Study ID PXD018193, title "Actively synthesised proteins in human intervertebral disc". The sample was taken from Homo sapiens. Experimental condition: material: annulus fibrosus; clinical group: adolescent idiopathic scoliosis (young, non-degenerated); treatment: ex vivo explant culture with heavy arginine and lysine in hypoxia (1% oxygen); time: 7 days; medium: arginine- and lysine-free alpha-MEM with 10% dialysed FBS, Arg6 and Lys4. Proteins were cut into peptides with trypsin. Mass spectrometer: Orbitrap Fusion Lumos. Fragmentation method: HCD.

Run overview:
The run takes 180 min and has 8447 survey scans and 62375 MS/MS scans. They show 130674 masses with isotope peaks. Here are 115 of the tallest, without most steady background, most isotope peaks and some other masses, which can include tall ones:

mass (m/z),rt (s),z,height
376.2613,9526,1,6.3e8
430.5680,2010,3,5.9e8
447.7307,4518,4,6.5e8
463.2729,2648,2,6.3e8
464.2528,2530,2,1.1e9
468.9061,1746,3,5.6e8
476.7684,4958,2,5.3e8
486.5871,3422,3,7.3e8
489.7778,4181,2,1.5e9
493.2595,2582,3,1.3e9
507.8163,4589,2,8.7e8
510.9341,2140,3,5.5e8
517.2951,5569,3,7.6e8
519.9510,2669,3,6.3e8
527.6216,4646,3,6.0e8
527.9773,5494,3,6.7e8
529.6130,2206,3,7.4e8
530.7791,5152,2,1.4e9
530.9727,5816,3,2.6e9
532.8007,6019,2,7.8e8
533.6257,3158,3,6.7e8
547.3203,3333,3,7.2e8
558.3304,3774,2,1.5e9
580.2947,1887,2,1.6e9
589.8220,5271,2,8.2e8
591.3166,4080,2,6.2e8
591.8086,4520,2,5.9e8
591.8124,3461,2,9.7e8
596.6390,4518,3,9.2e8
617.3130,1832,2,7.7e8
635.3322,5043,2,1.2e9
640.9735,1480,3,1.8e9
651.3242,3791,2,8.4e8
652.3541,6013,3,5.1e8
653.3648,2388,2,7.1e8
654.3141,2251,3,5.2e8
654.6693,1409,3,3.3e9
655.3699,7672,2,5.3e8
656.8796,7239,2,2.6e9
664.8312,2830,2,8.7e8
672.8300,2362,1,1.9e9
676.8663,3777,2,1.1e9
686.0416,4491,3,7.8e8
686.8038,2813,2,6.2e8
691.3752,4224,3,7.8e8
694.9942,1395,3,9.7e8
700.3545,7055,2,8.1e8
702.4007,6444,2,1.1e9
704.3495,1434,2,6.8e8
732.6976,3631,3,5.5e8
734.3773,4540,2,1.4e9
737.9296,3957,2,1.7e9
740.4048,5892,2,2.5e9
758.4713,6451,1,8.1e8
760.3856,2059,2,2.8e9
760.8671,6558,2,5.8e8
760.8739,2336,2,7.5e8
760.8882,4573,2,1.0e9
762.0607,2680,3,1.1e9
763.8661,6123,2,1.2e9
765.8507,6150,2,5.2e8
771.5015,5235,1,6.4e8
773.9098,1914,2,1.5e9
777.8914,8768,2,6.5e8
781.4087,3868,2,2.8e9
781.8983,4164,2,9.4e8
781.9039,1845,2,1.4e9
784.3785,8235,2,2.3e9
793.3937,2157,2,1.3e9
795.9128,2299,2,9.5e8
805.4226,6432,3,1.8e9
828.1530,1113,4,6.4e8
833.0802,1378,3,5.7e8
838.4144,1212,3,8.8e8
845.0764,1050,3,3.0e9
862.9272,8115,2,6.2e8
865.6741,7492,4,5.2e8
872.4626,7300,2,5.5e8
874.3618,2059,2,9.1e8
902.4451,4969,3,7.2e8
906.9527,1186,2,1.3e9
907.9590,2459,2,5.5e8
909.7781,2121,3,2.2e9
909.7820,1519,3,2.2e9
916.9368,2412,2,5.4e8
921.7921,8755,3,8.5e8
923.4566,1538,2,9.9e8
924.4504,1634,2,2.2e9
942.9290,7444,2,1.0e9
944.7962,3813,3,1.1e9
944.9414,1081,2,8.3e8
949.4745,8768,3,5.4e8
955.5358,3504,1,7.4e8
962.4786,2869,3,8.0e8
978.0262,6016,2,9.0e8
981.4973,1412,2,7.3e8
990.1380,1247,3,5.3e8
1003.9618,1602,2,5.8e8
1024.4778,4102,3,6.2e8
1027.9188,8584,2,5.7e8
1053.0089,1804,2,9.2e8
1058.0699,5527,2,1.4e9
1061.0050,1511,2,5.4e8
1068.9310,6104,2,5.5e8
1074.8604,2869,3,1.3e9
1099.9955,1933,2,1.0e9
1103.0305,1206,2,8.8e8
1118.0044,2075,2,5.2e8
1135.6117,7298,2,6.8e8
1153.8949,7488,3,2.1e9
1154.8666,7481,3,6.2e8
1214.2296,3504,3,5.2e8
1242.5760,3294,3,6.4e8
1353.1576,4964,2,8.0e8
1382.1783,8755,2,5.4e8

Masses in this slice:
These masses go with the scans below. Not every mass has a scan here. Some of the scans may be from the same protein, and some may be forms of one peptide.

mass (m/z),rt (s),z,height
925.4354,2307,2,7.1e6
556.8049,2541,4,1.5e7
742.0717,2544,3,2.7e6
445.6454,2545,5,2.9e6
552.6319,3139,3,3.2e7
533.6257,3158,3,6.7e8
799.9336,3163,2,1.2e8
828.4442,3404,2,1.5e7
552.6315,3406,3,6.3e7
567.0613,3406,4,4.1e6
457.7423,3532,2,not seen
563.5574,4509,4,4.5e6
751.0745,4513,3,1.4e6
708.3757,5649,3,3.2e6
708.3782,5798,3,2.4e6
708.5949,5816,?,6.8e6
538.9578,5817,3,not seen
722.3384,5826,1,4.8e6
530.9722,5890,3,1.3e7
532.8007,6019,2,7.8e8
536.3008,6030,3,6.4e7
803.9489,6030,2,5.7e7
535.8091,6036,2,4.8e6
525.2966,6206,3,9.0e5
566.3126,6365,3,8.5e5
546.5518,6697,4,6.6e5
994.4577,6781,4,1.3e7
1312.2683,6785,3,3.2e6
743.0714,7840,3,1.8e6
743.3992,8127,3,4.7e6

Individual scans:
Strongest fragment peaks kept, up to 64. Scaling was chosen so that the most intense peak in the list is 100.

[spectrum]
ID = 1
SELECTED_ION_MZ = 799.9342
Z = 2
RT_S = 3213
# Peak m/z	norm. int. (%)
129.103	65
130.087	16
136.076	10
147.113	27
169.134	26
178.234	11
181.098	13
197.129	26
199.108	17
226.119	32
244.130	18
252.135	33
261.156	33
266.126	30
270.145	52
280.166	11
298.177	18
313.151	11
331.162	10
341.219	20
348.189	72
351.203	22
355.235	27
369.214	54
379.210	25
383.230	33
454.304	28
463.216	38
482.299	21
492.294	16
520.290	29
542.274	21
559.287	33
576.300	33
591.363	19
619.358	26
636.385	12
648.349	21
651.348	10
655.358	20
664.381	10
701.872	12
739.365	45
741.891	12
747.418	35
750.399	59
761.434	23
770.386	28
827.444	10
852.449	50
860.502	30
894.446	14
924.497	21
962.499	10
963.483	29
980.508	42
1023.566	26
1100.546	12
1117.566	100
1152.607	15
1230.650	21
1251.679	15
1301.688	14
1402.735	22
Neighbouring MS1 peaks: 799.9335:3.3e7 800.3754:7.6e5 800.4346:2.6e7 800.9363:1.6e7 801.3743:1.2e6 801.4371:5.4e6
Peak annotations:
ion	m/z
y1	147.11
y2	261.16
y3	348.19
y4	463.22
y5	576.30
y6	739.37
y7	852.45
y8	980.51
y9	1117.57
y9++	559.29
y10	1230.65
y11	1301.69
y11++	651.35
y12	1402.74
y12++	701.87
y13++	750.40
b2	197.13
b3	298.18
b4	369.21
b5	482.30
b6	619.36
b7	747.42
b8	860.50
b9	1023.57
b11	1251.68
y1-H2O	129.10
y1-NH3	130.09
y2-NH3	244.13
y3-NH3	331.16
y8-H2O	962.50
y8-NH3	963.48
y9-NH3	1100.55
y13-NH3++	741.89
b3-H2O	280.17
b4-H2O	351.20
a2	169.13
a4	341.22
a5	454.30
a6	591.36
PT-H2O internal	181.10
PT internal	199.11
PTA-H2O internal	252.14
HQ internal	266.13
PTA internal	270.15
IHQ internal	379.21
PTAI internal	383.23
IHQL internal	492.29
PTAIH internal	520.29
HQLY internal	542.27
PTAIHQ internal	648.35
immonium Y	136.08
Proposed sequence: VPTAIHQLYLDSNK
Probability correct: 99%

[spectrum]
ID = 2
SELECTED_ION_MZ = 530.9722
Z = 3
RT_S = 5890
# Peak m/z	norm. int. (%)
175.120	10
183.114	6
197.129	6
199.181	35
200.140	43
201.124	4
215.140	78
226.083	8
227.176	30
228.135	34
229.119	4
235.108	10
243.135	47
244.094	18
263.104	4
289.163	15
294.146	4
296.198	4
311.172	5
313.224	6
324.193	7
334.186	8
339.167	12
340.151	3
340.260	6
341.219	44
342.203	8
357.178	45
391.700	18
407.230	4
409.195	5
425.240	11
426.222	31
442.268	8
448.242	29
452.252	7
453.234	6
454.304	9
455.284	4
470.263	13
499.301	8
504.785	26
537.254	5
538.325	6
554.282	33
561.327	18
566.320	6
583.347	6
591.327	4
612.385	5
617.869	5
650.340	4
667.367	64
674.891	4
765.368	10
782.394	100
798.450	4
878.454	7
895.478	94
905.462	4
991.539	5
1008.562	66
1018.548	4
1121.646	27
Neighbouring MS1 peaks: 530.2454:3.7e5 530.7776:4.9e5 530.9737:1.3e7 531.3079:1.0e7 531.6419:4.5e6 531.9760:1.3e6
Peak annotations:
ion	m/z
y1	175.12
y2	289.16
y3	426.22
y4	554.28
y5	667.37
y5++	334.19
y6	782.39
y6++	391.70
y7	895.48
y7++	448.24
y8	1008.56
y8++	504.79
y9	1121.65
y9++	561.33
y10++	617.87
y11++	674.89
b2	243.14
b3	357.18
b4	470.26
b5	583.35
y3-NH3	409.20
y4-NH3	537.25
y5-NH3	650.34
y6-NH3	765.37
y7-NH3	878.45
y8-NH3	991.54
b3-H2O	339.17
b3-NH3	340.15
b4-H2O	452.25
b4-NH3	453.23
b5-NH3	566.32
a2	215.14
a4	442.27
LL-CO internal	199.18
NL-CO internal	200.14
LD-CO internal	201.12
EN-H2O internal	226.08
LL internal	227.18
NL internal	228.14
LD internal	229.12
EN internal	244.09
LLL internal	340.26
NLL internal	341.22
LLD internal	342.20
NLLL internal	454.30
Proposed sequence: LENLLLLDLQHNR
Probability correct: 99%

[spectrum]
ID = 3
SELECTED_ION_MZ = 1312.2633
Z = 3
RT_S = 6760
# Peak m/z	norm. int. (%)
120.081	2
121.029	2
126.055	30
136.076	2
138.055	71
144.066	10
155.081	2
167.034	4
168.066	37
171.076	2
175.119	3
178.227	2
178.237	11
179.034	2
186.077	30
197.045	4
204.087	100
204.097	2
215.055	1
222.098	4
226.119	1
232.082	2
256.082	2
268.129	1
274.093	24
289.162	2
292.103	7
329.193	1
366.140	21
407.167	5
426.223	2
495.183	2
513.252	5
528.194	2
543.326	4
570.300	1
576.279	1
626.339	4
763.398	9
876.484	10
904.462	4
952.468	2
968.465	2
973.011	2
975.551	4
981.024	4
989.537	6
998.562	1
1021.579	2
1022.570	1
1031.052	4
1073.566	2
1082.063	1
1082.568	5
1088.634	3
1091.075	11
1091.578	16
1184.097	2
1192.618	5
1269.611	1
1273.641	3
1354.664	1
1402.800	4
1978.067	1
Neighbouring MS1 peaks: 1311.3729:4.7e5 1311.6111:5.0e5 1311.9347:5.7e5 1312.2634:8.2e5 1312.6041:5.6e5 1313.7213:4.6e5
Peak annotations:
ion	m/z
y1	175.12
y2	289.16
y3	426.22
y4	513.25
y5	626.34
y6	763.40
y7	876.48
y8	975.55
y9	1088.63
y12	1402.80
b5	576.28
ox HexNAc fragment	138.06
ox HexNAc fragment	144.07
ox HexNAc-2H2O	168.07
ox HexNAc-H2O	186.08
ox HexNAc	204.09
ox NeuAc-H2O	274.09
ox NeuAc	292.10
ox HexHexNAc	366.14
ox Hex2HexNAc	528.19
Y0++	989.54
Y1++	1091.08
Y2++	1192.62
Y3++	1273.64
Y4++	1354.66
Y0	1978.07
immonium F	120.08
Y1++ isotope	1091.58
Proposed sequence: NSFN(HexNAc5Hex4NeuAc1)ISNLLVLHLSHNR isolated at M+2
Probability correct: 90%

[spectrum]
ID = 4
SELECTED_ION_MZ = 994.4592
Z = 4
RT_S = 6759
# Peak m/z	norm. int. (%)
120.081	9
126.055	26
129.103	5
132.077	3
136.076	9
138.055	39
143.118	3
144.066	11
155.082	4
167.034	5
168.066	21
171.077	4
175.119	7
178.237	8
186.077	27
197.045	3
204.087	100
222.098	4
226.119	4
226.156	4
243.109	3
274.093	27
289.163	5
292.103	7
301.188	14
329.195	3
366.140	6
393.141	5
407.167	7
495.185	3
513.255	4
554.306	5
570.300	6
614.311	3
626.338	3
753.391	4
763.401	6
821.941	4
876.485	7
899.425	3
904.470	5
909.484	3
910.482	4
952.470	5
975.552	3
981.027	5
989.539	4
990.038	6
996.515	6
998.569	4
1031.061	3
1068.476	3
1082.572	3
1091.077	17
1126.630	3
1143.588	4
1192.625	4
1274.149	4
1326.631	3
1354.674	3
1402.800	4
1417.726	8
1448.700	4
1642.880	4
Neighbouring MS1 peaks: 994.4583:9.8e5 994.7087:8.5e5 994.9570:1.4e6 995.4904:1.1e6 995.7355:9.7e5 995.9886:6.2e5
Peak annotations:
ion	m/z
y1	175.12
y2	289.16
y4	513.26
y5	626.34
y6	763.40
y7	876.49
y8	975.55
y12	1402.80
ox HexNAc fragment	138.06
ox HexNAc fragment	144.07
ox HexNAc-2H2O	168.07
ox HexNAc-H2O	186.08
ox HexNAc	204.09
ox NeuAc-H2O	274.09
ox NeuAc	292.10
ox HexHexNAc	366.14
Y0++	989.54
Y1++	1091.08
Y2++	1192.63
Y4++	1354.67
immonium F	120.08
Y0++ isotope	990.04
Proposed sequence: NSFN(HexNAc6Hex3NeuAc1)ISNLLVLHLSHNR isolated at M+1
Probability correct: 90%

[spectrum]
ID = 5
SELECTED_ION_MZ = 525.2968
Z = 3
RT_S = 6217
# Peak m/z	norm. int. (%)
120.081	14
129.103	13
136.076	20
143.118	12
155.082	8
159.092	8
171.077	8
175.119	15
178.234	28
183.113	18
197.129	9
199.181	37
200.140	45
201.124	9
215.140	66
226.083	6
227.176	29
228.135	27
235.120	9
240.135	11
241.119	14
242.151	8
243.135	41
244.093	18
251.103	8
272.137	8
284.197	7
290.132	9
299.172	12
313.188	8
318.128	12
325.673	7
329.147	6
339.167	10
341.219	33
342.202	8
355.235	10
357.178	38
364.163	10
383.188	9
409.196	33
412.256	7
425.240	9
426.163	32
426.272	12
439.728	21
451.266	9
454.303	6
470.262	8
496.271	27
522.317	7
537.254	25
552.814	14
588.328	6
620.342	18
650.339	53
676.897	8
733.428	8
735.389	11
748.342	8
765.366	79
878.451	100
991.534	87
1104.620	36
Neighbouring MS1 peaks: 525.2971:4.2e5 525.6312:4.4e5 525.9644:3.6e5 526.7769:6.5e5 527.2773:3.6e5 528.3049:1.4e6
Against scan 2, this peptide measures about 17.03 Da lighter. Shared peaks include scan 2's b2, b3, b4 and y1. Shifted by that mass, divided by the ion's charge: that scan's y2 to 272.14, y3 to 409.20, y4 to 537.25, y5 to 650.34, y5++ to 325.67.
Peak annotations:
ion	m/z
y1	175.12
y2	272.14
y3	409.20
y4	537.25
y5	650.34
y5++	325.67
y6	765.37
y6++	383.19
y7	878.45
y7++	439.73
y8	991.53
y8++	496.27
y9	1104.62
y9++	552.81
b2	243.14
b3	357.18
b4	470.26
y6-NH3	748.34
b3-H2O	339.17
a2	215.14
LL-CO internal	199.18
NL-CO internal	200.14
EN-H2O internal	226.08
LL internal	227.18
NL internal	228.14
LQ internal	242.15
EN internal	244.09
NLL internal	341.22
LLD internal	342.20
NLLL internal	454.30
Proposed sequence: LENLLLLDLQHN(-nh3)R
Probability correct: 70%

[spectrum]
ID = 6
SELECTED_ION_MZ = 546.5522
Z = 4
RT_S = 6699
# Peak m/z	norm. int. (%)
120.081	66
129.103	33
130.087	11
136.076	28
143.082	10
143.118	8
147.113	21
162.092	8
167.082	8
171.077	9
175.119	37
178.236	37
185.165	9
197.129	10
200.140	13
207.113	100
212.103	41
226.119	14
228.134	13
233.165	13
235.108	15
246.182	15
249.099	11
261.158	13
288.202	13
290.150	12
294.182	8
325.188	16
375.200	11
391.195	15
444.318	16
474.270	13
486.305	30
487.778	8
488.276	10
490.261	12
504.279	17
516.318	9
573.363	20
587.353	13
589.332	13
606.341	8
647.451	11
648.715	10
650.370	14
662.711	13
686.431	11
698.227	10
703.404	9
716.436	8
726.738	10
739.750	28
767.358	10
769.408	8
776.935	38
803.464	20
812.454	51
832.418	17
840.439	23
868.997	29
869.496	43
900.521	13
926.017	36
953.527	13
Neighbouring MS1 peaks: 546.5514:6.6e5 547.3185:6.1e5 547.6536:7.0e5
Peak annotations:
ion	m/z
y1	175.12
y2	290.15
y3	391.20
y4	504.28
y11++	703.40
y12++	776.94
y13++	812.45
y14++	869.00
y15++	926.02
y16++++	487.78
b2	235.11
a2	207.11
PNL internal	325.19
immonium F	120.08
immonium Y	136.08
y14++ isotope	869.50
Proposed sequence: SFPNLAFIRLNYNKLTDR isolated at M+1
Probability correct: 99%

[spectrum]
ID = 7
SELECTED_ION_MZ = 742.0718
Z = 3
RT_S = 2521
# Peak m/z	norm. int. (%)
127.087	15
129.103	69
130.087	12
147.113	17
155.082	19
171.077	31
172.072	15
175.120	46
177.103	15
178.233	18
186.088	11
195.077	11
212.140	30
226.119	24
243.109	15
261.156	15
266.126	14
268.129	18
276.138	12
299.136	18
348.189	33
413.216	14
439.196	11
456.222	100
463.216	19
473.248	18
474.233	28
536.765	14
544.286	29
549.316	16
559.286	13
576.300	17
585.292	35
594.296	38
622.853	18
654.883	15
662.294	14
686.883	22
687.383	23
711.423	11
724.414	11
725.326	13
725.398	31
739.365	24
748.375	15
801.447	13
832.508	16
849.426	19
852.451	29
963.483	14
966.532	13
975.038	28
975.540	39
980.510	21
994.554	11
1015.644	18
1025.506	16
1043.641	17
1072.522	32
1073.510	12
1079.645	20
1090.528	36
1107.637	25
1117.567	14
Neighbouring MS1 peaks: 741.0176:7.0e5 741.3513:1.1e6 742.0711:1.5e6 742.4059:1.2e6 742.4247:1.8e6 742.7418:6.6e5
Relative to scan 1, this peptide measures about 625.34 Da heavier. The peaks in common include scan 1's y3, y4, y5, y6, y7, y8, y9 and y9++. Shifted by that mass: that scan's b4 to 994.55 (b9 here), b5 to 1107.64 (b10 here).
Peak annotations:
ion	m/z
y1	147.11
y2	261.16
y3	348.19
y4	463.22
y5	576.30
y6	739.37
y7	852.45
y8	980.51
y9	1117.57
y9++	559.29
y17++	975.04
b2	276.14
b9	994.55
b10	1107.64
b11++	622.85
b12++	686.88
y1-H2O	129.10
y1-NH3	130.09
y8-NH3	963.48
y17-NH3++	966.53
b2-CH4SO	212.14
b10-CH4SO	1043.64
a10	1079.65
b12++ isotope	687.38
y17++ isotope	975.54
Proposed sequence: KM(ox)PPRVPTAIHQLYLDSNK
Probability correct: 99%

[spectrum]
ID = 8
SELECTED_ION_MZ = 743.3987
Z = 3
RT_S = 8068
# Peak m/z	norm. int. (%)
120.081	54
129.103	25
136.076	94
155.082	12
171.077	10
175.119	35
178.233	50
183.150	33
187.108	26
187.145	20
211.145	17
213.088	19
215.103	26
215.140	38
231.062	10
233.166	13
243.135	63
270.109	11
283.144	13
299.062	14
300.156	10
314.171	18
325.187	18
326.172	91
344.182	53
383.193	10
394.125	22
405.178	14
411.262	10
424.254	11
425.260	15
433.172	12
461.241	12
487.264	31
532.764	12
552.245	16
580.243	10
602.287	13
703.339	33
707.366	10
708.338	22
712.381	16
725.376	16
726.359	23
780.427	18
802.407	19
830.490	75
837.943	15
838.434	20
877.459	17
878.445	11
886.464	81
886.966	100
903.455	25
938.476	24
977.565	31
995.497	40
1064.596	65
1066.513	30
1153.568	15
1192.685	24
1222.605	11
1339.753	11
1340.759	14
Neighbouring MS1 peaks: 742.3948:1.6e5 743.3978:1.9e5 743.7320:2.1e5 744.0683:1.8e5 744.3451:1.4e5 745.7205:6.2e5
Peak annotations:
ion	m/z
y1	175.12
y7	830.49
y8	977.57
y9	1064.60
y10	1192.69
y11	1339.75
y13++	780.43
y14++	837.94
y15++	886.46
b2	243.14
b3	344.18
y15-H2O++	877.46
b3-H2O	326.17
a2	215.14
IP-CO internal	183.15
IP internal	211.15
PN(deam) internal	213.09
PN(deam)G internal	270.11
PNL internal	325.19
IPN(deam)G internal	383.19
PN(deam)GY internal	433.17
PN(deam)GYF internal	580.24
PN(deam)GYFK internal	708.34
immonium F	120.08
immonium Y	136.08
y15++ isotope	886.97
y11 isotope	1340.76
Proposed sequence: IETIPN(deam)GYFKSFPNLAFIR
Probability correct: 98%

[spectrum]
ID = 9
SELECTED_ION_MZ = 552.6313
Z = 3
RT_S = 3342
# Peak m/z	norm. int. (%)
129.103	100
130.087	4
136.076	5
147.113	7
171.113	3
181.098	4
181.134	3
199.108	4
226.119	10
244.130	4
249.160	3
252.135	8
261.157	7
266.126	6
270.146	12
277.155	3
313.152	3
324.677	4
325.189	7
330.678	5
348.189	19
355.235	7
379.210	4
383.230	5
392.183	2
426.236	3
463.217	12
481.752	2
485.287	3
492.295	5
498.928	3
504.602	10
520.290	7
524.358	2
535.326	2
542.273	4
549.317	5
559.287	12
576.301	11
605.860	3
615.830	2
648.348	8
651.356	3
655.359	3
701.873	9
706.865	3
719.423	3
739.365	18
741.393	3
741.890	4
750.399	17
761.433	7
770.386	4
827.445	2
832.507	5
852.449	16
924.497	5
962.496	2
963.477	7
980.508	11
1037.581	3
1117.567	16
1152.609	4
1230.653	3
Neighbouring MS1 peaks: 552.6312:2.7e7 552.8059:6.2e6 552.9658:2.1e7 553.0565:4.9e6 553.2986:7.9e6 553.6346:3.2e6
Against scan 1, this peptide measures about 57.02 Da heavier. Recurring here: scan 1's y6, y7, y8, y9, y9++, y10, y12++ and y13++. Shifted by that mass: scan 1's b4 to 426.24.
Peak annotations:
ion	m/z
y1	147.11
y2	261.16
y3	348.19
y4	463.22
y5	576.30
y6	739.37
y7	852.45
y8	980.51
y9	1117.57
y9++	559.29
y10	1230.65
y10++	615.83
y12++	701.87
y13++	750.40
b4	426.24
y1-NH3	130.09
y2-NH3	244.13
y8-H2O	962.50
y8-NH3	963.48
y8-H2O++	481.75
y13-H2O++	741.39
y13-NH3++	741.89
a1	129.10
PT-CO internal	171.11
PT-H2O internal	181.10
PT internal	199.11
LY-CO internal	249.16
PTA-H2O internal	252.14
HQ internal	266.13
PTA internal	270.15
LY internal	277.16
IHQ internal	379.21
PTAI internal	383.23
YLD internal	392.18
IHQL internal	492.30
PTAIH internal	520.29
HQLY internal	542.27
PTAIHQ internal	648.35
immonium Y	136.08
Proposed sequence: (cam)-VPTAIHQLYLDSNK
Probability correct: 90%

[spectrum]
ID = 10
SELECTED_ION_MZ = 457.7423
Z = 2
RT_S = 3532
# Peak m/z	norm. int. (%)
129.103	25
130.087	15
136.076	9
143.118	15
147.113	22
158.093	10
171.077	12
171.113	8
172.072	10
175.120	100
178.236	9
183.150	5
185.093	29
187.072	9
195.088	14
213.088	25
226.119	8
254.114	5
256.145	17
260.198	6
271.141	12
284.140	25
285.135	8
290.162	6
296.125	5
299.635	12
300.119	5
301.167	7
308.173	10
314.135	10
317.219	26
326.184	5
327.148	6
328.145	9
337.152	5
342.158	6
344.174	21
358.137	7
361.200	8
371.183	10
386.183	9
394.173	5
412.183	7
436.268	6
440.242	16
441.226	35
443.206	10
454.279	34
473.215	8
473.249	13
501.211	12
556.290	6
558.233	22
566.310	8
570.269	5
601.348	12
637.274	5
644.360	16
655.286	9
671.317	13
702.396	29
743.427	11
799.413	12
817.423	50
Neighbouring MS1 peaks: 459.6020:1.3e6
Peak annotations:
ion	m/z
y1	147.11
y2	260.20
y3	317.22
y4	454.28
y5	601.35
y6	702.40
y7	817.42
b2	213.09
b3	314.14
b5++	299.64
b6	655.29
b6++	328.15
y1-H2O	129.10
y1-NH3	130.09
y4-H2O	436.27
y7-H2O	799.41
b3-H2O	296.13
b6-H2O	637.27
a2	185.09
HGL internal	308.17
FHG internal	342.16
TFH internal	386.18
TFHG internal	443.21
DTFH internal	501.21
Proposed sequence: PDTFHGLK
Probability correct: 99%

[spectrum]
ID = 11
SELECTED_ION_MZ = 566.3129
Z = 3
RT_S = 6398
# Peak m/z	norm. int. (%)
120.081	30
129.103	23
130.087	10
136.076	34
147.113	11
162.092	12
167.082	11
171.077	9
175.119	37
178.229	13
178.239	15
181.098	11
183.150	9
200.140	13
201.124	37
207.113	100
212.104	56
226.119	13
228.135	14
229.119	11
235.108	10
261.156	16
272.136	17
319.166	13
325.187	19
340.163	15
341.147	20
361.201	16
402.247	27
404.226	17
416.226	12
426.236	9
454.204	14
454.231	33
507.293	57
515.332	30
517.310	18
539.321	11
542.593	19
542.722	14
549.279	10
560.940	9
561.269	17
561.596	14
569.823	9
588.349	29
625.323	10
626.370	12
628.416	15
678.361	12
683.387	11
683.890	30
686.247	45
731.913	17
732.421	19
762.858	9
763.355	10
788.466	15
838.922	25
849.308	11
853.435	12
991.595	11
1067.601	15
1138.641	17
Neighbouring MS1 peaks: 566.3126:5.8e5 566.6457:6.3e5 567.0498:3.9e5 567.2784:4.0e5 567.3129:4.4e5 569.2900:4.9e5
Peak annotations:
ion	m/z
y1	147.11
y2	261.16
y6++	404.23
y8	1067.60
y9	1138.64
y9++	569.82
y10++	626.37
y11++	683.39
y12++	731.91
b2	235.11
y1-H2O	129.10
y1-NH3	130.09
a2	207.11
PNL internal	325.19
immonium F	120.08
immonium Y	136.08
y12++ isotope	732.42
Proposed sequence: SFPNLAFIRLNYNK
Probability correct: 99%

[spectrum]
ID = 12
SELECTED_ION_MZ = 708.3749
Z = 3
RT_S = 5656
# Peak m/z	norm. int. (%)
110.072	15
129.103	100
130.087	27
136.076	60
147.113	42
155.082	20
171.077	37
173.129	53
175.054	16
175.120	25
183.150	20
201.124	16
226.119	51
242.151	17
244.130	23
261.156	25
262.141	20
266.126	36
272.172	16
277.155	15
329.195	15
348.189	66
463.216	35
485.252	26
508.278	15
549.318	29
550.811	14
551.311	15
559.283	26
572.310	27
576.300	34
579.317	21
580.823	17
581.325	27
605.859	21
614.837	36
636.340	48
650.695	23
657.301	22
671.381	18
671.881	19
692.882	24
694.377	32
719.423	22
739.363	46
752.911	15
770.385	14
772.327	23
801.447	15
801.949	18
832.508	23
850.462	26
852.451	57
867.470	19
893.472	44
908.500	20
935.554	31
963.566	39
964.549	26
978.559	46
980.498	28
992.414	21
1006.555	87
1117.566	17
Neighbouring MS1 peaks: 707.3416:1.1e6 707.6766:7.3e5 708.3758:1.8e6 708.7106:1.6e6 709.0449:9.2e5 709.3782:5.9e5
Against scan 9, this peptide measures about 467.23 Da heavier. Shared peaks include scan 9's y2, y3, y4, y5, y6, y7, y9 and y9++. Shifted by that mass: that scan's b4 to 893.47 (b8 here).
Peak annotations:
ion	m/z
y1	147.11
y2	261.16
y3	348.19
y4	463.22
y5	576.30
y6	739.36
y7	852.45
y9	1117.57
y9++	559.28
b1	175.05
b8	893.47
b9	1006.56
b10++	572.31
b11++	636.34
b12++	692.88
y1-H2O	129.10
y1-NH3	130.09
y2-NH3	244.13
a9	978.56
immonium H	110.07
immonium Y	136.08
Proposed sequence: (carb)-MPPRVPTAIHQLYLDSNK
Probability correct: 55%

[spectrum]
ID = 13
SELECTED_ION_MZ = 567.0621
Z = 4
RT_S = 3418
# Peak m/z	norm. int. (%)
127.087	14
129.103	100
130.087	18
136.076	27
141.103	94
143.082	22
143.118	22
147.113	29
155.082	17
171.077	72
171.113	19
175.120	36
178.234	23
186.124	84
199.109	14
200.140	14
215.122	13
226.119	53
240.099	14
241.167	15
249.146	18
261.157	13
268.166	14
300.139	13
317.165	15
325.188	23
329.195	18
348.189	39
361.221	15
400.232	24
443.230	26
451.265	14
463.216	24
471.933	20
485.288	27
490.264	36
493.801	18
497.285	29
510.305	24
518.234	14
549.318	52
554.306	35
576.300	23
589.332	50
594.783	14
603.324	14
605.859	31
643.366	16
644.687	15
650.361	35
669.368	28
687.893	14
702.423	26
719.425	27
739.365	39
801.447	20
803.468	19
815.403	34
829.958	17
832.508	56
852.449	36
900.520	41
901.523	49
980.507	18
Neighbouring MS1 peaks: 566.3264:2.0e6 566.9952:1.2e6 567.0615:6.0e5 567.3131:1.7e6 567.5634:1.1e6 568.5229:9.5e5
Relative to scan 7, this peptide measures about 41.03 Da heavier. Shared peaks include scan 7's y1, y2, y3, y4, y5, y6, y7 and y8. Shifted by that mass, divided by the ion's charge: scan 7's b2 to 317.17, b11++ to 643.37.
Peak annotations:
ion	m/z
y1	147.11
y2	261.16
y3	348.19
y4	463.22
y5	576.30
y6	739.37
y7	852.45
y8	980.51
y17+++	650.36
b1	186.12
b2	317.17
b11++	643.37
b12+++	471.93
y1-H2O	129.10
y1-NH3	130.09
b2-NH3	300.14
b5-H2O++	325.19
immonium Y	136.08
Proposed sequence: (cam)-KMPPRVPTAIHQLYLDSNK
Probability correct: 85%

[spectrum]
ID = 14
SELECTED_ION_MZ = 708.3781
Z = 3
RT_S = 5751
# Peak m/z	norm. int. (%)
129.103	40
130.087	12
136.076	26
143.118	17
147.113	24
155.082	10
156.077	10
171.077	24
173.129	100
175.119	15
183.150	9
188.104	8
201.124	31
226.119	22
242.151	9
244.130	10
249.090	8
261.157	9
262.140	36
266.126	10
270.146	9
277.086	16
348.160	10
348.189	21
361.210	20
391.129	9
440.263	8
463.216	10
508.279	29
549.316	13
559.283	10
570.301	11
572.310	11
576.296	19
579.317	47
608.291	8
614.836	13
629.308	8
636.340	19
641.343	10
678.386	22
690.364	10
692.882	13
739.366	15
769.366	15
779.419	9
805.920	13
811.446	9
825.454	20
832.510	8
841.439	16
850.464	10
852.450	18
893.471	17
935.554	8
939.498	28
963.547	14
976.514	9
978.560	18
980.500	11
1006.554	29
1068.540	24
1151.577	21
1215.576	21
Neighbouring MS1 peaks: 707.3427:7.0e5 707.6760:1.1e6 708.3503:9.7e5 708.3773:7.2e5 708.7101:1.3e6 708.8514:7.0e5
Peak annotations: nothing assigned
Proposed sequence: no reliable match

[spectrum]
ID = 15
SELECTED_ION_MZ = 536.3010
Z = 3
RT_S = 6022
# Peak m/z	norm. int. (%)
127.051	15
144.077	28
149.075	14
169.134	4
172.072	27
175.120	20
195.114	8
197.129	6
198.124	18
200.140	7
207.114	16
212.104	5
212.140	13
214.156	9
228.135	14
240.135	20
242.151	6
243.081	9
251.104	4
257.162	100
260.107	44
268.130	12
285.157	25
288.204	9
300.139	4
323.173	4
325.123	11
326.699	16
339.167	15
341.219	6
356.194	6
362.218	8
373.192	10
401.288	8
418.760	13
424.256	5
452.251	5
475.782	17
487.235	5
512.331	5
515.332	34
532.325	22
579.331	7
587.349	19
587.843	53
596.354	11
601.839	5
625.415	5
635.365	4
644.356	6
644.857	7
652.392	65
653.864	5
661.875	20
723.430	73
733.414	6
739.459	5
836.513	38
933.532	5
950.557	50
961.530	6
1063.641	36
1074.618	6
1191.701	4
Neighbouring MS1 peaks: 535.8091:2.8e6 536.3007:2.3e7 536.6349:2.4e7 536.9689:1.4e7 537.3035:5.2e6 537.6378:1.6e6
Peak annotations:
ion	m/z
y1	175.12
y2	288.20
y3	401.29
y4	515.33
y5	652.39
y5++	326.70
y6	723.43
y6++	362.22
y7	836.51
y7++	418.76
y8	950.56
y8++	475.78
y9	1063.64
y9++	532.33
y10	1191.70
y10++	596.35
y11++	661.88
b1	172.07
b2	285.16
y5-NH3	635.37
y8-NH3	933.53
y10-NH3++	587.84
b2-NH3	268.13
a1	144.08
a2	257.16
LN-CO internal	200.14
QL-CO internal	214.16
LN internal	228.14
QL internal	242.15
MQ internal	260.11
LNL internal	341.22
QLN internal	356.19
LMQ internal	373.19
MQLN internal	487.24
Proposed sequence: (cam)-NLMQLNLAHNILR
Probability correct: 85%

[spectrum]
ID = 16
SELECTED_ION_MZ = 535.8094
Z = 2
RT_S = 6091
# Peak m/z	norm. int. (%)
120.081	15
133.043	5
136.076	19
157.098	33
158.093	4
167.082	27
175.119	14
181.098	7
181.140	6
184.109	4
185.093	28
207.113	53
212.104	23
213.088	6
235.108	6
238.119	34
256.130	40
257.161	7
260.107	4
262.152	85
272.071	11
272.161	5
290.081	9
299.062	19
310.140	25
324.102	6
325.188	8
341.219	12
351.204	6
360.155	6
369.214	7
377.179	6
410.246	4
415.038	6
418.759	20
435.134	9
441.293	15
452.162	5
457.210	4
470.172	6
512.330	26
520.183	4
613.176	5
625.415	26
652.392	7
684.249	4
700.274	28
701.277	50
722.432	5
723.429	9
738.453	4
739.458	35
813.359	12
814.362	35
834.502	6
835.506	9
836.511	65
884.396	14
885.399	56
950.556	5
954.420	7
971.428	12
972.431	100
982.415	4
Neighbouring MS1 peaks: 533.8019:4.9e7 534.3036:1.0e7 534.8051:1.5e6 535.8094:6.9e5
Against scan 11, this peptide measures about 626.31 Da lighter. The peaks in common include that scan's b2. Shifted by that mass, divided by the ion's charge: that scan's y8 to 441.29 (y3 here), y9 to 512.33 (y4 here), y12++ to 418.76 (y7++ here).
Peak annotations:
ion	m/z
y1	181.14
y3	441.29
y4	512.33
y5	625.42
y6	739.46
y7	836.51
y7++	418.76
b2	235.11
y6-NH3	722.43
y7-NH3++	410.25
a2	207.11
PNL internal	325.19
immonium F	120.08
Proposed sequence: SFPNLAFIR(+6)
Probability correct: 99%

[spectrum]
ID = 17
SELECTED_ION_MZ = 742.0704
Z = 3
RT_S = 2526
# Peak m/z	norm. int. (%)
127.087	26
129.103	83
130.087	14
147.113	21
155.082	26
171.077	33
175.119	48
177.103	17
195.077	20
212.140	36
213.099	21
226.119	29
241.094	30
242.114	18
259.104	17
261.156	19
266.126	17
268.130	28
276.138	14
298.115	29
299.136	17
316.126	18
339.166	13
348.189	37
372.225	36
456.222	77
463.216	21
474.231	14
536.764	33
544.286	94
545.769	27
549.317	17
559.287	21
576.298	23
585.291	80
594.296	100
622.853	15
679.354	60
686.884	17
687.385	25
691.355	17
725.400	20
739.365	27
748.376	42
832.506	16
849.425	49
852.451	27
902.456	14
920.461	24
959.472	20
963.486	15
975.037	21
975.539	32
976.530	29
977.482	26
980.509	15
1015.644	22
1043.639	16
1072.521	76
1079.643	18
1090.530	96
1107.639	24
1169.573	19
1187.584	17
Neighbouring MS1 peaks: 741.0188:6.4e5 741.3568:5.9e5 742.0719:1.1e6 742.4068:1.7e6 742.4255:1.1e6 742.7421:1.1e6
Same precursor as scan 7 and at about the same time. Shared peaks include that scan's y3, y4, y5, y6, y7, y8, y9++ and y17++.
Peak annotations:
ion	m/z
y1	147.11
y2	261.16
y3	348.19
y4	463.22
y5	576.30
y6	739.37
y7	852.45
y8	980.51
y9++	559.29
y17++	975.04
b2	276.14
b10	1107.64
b11++	622.85
b12++	686.88
y1-H2O	129.10
y1-NH3	130.09
y8-NH3	963.49
b2-CH4SO	212.14
b10-CH4SO	1043.64
a10	1079.64
b12++ isotope	687.39
y17++ isotope	975.54
Proposed sequence: KM(ox)PPRVPTAIHQLYLDSNK
Probability correct: 99%

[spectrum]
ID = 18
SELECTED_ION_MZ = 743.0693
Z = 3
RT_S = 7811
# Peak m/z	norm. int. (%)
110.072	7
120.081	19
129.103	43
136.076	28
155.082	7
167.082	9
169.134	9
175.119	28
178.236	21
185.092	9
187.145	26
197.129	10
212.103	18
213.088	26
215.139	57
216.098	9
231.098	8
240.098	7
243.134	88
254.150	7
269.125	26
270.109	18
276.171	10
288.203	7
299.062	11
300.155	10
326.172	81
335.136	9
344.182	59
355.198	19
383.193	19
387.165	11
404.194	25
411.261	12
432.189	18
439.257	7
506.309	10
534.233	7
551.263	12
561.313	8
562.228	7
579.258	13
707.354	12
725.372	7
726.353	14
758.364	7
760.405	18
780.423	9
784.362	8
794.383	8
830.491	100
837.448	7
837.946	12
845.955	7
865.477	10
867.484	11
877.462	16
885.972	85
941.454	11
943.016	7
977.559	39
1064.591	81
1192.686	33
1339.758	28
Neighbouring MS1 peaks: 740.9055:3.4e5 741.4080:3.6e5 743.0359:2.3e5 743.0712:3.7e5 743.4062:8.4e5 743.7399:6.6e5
Relative to scan 8, the neutral mass is about 0.99 Da lighter. Recurring here: that scan's b3, y1, y7, y8, y9, y10, y11 and y13++. Shifted by that mass, divided by the ion's charge: that scan's y14++ to 837.45, y15++ to 885.97.
Peak annotations:
ion	m/z
y1	175.12
y2	288.20
y4	506.31
y7	830.49
y8	977.56
y9	1064.59
y10	1192.69
y11	1339.76
y13++	780.42
y14++	837.45
y15++	885.97
b2	243.13
b3	344.18
y15-NH3++	877.46
b3-H2O	326.17
b4-H2O	439.26
a2	215.14
PN internal	212.10
ET-H2O internal	213.09
ET internal	231.10
PNG internal	269.13
FK internal	276.17
NGY internal	335.14
PNGY internal	432.19
PNGYF internal	579.26
PNGYFK internal	707.35
immonium F	120.08
immonium Y	136.08
y14++ isotope	837.95
Proposed sequence: IETIPNGYFKSFPNLAFIR
Probability correct: 99%

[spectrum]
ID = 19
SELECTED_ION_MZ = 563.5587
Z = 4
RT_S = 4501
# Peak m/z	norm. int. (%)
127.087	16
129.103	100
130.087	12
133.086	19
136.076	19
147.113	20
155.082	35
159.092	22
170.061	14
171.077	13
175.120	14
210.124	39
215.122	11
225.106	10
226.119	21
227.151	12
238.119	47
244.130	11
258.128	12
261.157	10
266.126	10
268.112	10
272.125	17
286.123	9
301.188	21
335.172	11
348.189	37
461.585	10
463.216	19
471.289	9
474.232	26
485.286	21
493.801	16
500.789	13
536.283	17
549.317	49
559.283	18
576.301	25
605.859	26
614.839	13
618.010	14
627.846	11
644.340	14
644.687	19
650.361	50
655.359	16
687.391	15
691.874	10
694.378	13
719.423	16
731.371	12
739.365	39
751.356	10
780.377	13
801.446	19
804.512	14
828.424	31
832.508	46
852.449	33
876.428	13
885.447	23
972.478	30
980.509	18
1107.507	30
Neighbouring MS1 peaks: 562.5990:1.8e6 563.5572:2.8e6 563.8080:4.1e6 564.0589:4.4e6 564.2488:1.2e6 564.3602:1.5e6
Compared with scan 13, this peptide measures about 14.01 Da lighter. The peaks in common include that scan's y2, y3, y4, y5, y6, y7, y8 and y17+++.
Peak annotations:
ion	m/z
y1	147.11
y2	261.16
y3	348.19
y4	463.22
y5	576.30
y6	739.37
y7	852.45
y8	980.51
y9++	559.28
y16+++	618.01
y17+++	650.36
y1-H2O	129.10
y1-NH3	130.09
y2-NH3	244.13
b2-NH3	286.12
b11-NH3++	627.85
b12-NH3++	691.87
immonium Y	136.08
Proposed sequence: (carb)-KMPPRVPTAIHQLYLDSNK
Probability correct: 85%

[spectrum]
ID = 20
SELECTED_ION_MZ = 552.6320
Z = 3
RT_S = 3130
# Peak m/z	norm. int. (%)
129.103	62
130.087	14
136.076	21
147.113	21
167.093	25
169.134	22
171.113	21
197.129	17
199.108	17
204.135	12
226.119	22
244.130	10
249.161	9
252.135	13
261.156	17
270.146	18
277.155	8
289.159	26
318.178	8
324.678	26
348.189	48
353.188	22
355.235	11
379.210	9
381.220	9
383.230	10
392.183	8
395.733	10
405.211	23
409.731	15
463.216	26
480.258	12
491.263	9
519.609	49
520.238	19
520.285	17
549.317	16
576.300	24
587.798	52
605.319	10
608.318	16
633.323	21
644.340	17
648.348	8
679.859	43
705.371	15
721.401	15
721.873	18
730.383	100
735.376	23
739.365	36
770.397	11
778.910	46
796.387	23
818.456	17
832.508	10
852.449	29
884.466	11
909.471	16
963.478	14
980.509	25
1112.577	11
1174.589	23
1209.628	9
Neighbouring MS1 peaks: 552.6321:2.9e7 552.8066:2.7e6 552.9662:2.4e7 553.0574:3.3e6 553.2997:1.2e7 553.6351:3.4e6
Same precursor as scan 9, but 4 min earlier. A modification may sit on another residue here, which would move the fragments between the two sites. The peaks in common include scan 9's y1, y2, y3, y4, y5, y6, y7 and y8.
Peak annotations:
ion	m/z
y1	147.11
y2	261.16
y3	348.19
y4	463.22
y5	576.30
y6	739.37
y7	852.45
y8	980.51
y9	1174.59
y9++	587.80
y10++	644.34
y11++	679.86
y12++	730.38
y13++	778.91
y13+++	519.61
b2	197.13
y1-H2O	129.10
y1-NH3	130.09
y2-NH3	244.13
y8-NH3	963.48
y12-NH3++	721.87
y13-NH3++	770.40
a2	169.13
PT-CO internal	171.11
PT internal	199.11
LY-CO internal	249.16
PTA-H2O internal	252.14
PTA internal	270.15
LY internal	277.16
AIH(cam) internal	379.21
PTAI internal	383.23
YLD internal	392.18
TAIH(cam) internal	480.26
IH(cam)QL internal	549.32
PTAIH(cam)Q internal	705.37
immonium Y	136.08
Proposed sequence: VPTAIH(cam)QLYLDSNK
Probability correct: 75%

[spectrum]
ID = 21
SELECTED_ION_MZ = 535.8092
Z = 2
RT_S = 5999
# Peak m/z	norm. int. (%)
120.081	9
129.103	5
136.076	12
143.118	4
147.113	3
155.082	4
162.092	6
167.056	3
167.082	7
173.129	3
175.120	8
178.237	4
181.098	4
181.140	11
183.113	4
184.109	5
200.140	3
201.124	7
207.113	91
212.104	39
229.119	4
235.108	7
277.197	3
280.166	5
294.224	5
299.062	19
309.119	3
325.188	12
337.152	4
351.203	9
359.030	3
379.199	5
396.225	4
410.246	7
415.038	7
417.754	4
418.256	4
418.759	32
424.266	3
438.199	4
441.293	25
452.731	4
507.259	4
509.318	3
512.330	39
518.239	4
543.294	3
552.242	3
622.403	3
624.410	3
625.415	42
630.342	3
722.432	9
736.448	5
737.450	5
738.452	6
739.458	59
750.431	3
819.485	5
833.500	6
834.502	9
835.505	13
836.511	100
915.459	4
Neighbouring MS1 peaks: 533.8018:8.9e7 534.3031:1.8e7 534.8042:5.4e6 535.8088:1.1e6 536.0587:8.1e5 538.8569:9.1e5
The same precursor as scan 16, but 2 min earlier. Shared peaks include scan 16's b2, y1, y3, y4, y5, y6, y7 and y7++.
Peak annotations:
ion	m/z
y1	181.14
y2	294.22
y3	441.29
y4	512.33
y5	625.42
y6	739.46
y7	836.51
y7++	418.76
b2	235.11
y2-NH3	277.20
y3-NH3	424.27
y6-NH3	722.43
y7-NH3	819.49
y7-NH3++	410.25
a2	207.11
PN-CO internal	184.11
PN internal	212.10
PNL internal	325.19
PNLA internal	396.23
PNLAF internal	543.29
immonium F	120.08
Proposed sequence: SFPNLAFIR(+6)
Probability correct: 99%

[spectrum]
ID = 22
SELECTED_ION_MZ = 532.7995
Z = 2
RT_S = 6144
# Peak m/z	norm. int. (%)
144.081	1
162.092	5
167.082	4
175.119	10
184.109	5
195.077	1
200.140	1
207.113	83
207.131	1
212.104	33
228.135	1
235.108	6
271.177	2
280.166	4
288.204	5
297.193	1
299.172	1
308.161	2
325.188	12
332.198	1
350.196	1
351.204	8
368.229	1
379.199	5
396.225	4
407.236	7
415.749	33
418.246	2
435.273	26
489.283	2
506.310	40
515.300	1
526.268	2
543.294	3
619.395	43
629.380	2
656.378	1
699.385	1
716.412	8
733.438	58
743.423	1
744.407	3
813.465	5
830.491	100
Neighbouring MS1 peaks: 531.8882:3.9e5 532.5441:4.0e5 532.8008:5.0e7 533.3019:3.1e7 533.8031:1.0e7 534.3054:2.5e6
Compared with scan 21, this peptide measures about 6.02 Da lighter. Shared peaks include scan 21's b2. Moved by the same mass: scan 21's y1 to 175.12, y2 to 288.20, y3 to 435.27, y4 to 506.31, y5 to 619.40.
Peak annotations:
ion	m/z
y1	175.12
y2	288.20
y3	435.27
y4	506.31
y5	619.40
y6	733.44
y7	830.49
y7++	415.75
y8++	489.28
b2	235.11
y2-NH3	271.18
y3-NH3	418.25
y6-NH3	716.41
y7-NH3	813.47
y7-NH3++	407.24
a2	207.11
PN-CO internal	184.11
NL-CO internal	200.14
PN internal	212.10
NL internal	228.14
NLA internal	299.17
PNL internal	325.19
LAF internal	332.20
PNLA internal	396.23
PNLAF internal	543.29
PNLAFI internal	656.38
Proposed sequence: SFPNLAFIR
Probability correct: 99%

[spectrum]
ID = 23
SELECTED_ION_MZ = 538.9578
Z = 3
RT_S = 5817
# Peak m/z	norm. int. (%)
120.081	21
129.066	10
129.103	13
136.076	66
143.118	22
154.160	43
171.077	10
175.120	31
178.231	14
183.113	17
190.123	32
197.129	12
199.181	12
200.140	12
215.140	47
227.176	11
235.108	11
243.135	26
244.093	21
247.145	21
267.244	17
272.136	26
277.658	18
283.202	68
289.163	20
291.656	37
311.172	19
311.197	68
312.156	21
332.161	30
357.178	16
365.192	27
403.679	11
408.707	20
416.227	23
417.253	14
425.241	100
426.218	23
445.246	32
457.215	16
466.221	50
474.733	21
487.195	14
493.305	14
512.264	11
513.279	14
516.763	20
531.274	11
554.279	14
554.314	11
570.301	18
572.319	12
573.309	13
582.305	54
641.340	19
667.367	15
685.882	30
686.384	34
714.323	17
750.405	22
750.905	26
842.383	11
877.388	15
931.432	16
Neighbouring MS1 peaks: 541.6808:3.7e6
Relative to scan 2, this peptide measures about 23.96 Da heavier. The peaks in common include scan 2's b2, b3, y1, y2, y3, y4 and y5. Shifted by that mass, divided by the ion's charge: scan 2's y6++ to 403.68, y8++ to 516.76, y9++ to 573.31.
Peak annotations:
ion	m/z
y1	175.12
y2	289.16
y3	426.22
y4	554.28
y5	667.37
y6++	403.68
y8++	516.76
y9++	573.31
b2	243.14
b3	357.18
y2-NH3	272.14
a2	215.14
Proposed sequence: LENLLLLDLQHNR, carrying an aluminium ion in place of three protons (+23.958 Da) at an undetermined site
Probability correct: 90%

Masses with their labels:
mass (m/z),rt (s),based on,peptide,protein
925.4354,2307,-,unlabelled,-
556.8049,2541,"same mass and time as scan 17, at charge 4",KM(ox)PPRVPTAIHQLYLDSNK,PRELP
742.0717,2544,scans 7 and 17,KM(ox)PPRVPTAIHQLYLDSNK,PRELP
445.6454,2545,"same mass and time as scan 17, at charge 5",KM(ox)PPRVPTAIHQLYLDSNK,PRELP
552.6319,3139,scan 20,VPTAIH(cam)QLYLDSNK (uncertain),"PRELP, if the peptide is right"
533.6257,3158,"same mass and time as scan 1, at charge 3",VPTAIHQLYLDSNK,PRELP
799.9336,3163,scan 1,VPTAIHQLYLDSNK,PRELP
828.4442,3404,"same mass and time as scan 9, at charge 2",(cam)-VPTAIHQLYLDSNK,PRELP
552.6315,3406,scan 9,(cam)-VPTAIHQLYLDSNK,PRELP
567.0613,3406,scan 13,(cam)-KMPPRVPTAIHQLYLDSNK,PRELP
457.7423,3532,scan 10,PDTFHGLK,PRELP
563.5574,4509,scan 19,(carb)-KMPPRVPTAIHQLYLDSNK,PRELP
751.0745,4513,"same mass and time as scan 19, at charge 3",(carb)-KMPPRVPTAIHQLYLDSNK,PRELP
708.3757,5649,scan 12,(carb)-MPPRVPTAIHQLYLDSNK (uncertain),"PRELP, if the peptide is right"
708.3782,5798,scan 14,unlabelled,-
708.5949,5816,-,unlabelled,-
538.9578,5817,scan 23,LENLLLLDLQHNR + an aluminium ion in place of three protons (+23.958 Da) (site open),PRELP
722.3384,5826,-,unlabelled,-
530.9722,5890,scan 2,LENLLLLDLQHNR,PRELP
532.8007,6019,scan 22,SFPNLAFIR,PRELP
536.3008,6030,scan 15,(cam)-NLMQLNLAHNILR,PRELP
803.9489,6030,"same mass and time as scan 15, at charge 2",(cam)-NLMQLNLAHNILR,PRELP
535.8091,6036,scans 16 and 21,SFPNLAFIR(+6),PRELP
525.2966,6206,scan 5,LENLLLLDLQHN(-nh3)R (uncertain),"PRELP, if the peptide is right"
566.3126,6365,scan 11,SFPNLAFIRLNYNK,PRELP
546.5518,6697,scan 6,SFPNLAFIRLNYNKLTDR isolated at M+1,PRELP
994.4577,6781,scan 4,NSFN(HexNAc6Hex3NeuAc1)ISNLLVLHLSHNR isolated at M+1,PRELP
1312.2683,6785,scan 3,NSFN(HexNAc5Hex4NeuAc1)ISNLLVLHLSHNR isolated at M+2,PRELP
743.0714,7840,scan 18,IETIPNGYFKSFPNLAFIR,PRELP
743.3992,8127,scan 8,IETIPN(deam)GYFKSFPNLAFIR,PRELP

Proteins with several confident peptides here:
- Scans 1, 2, 3, 4, 6, 7, 8, 9, 10, 11, 13, 15, 16, 17, 18, 19, 21, 22 and 23: 10 peptides of Prolargin (PRELP, P51888). These scans cover residues 194-206, 214-281 and 286-302 of its 382 residues. Scans 5, 12 and 20 may belong here too.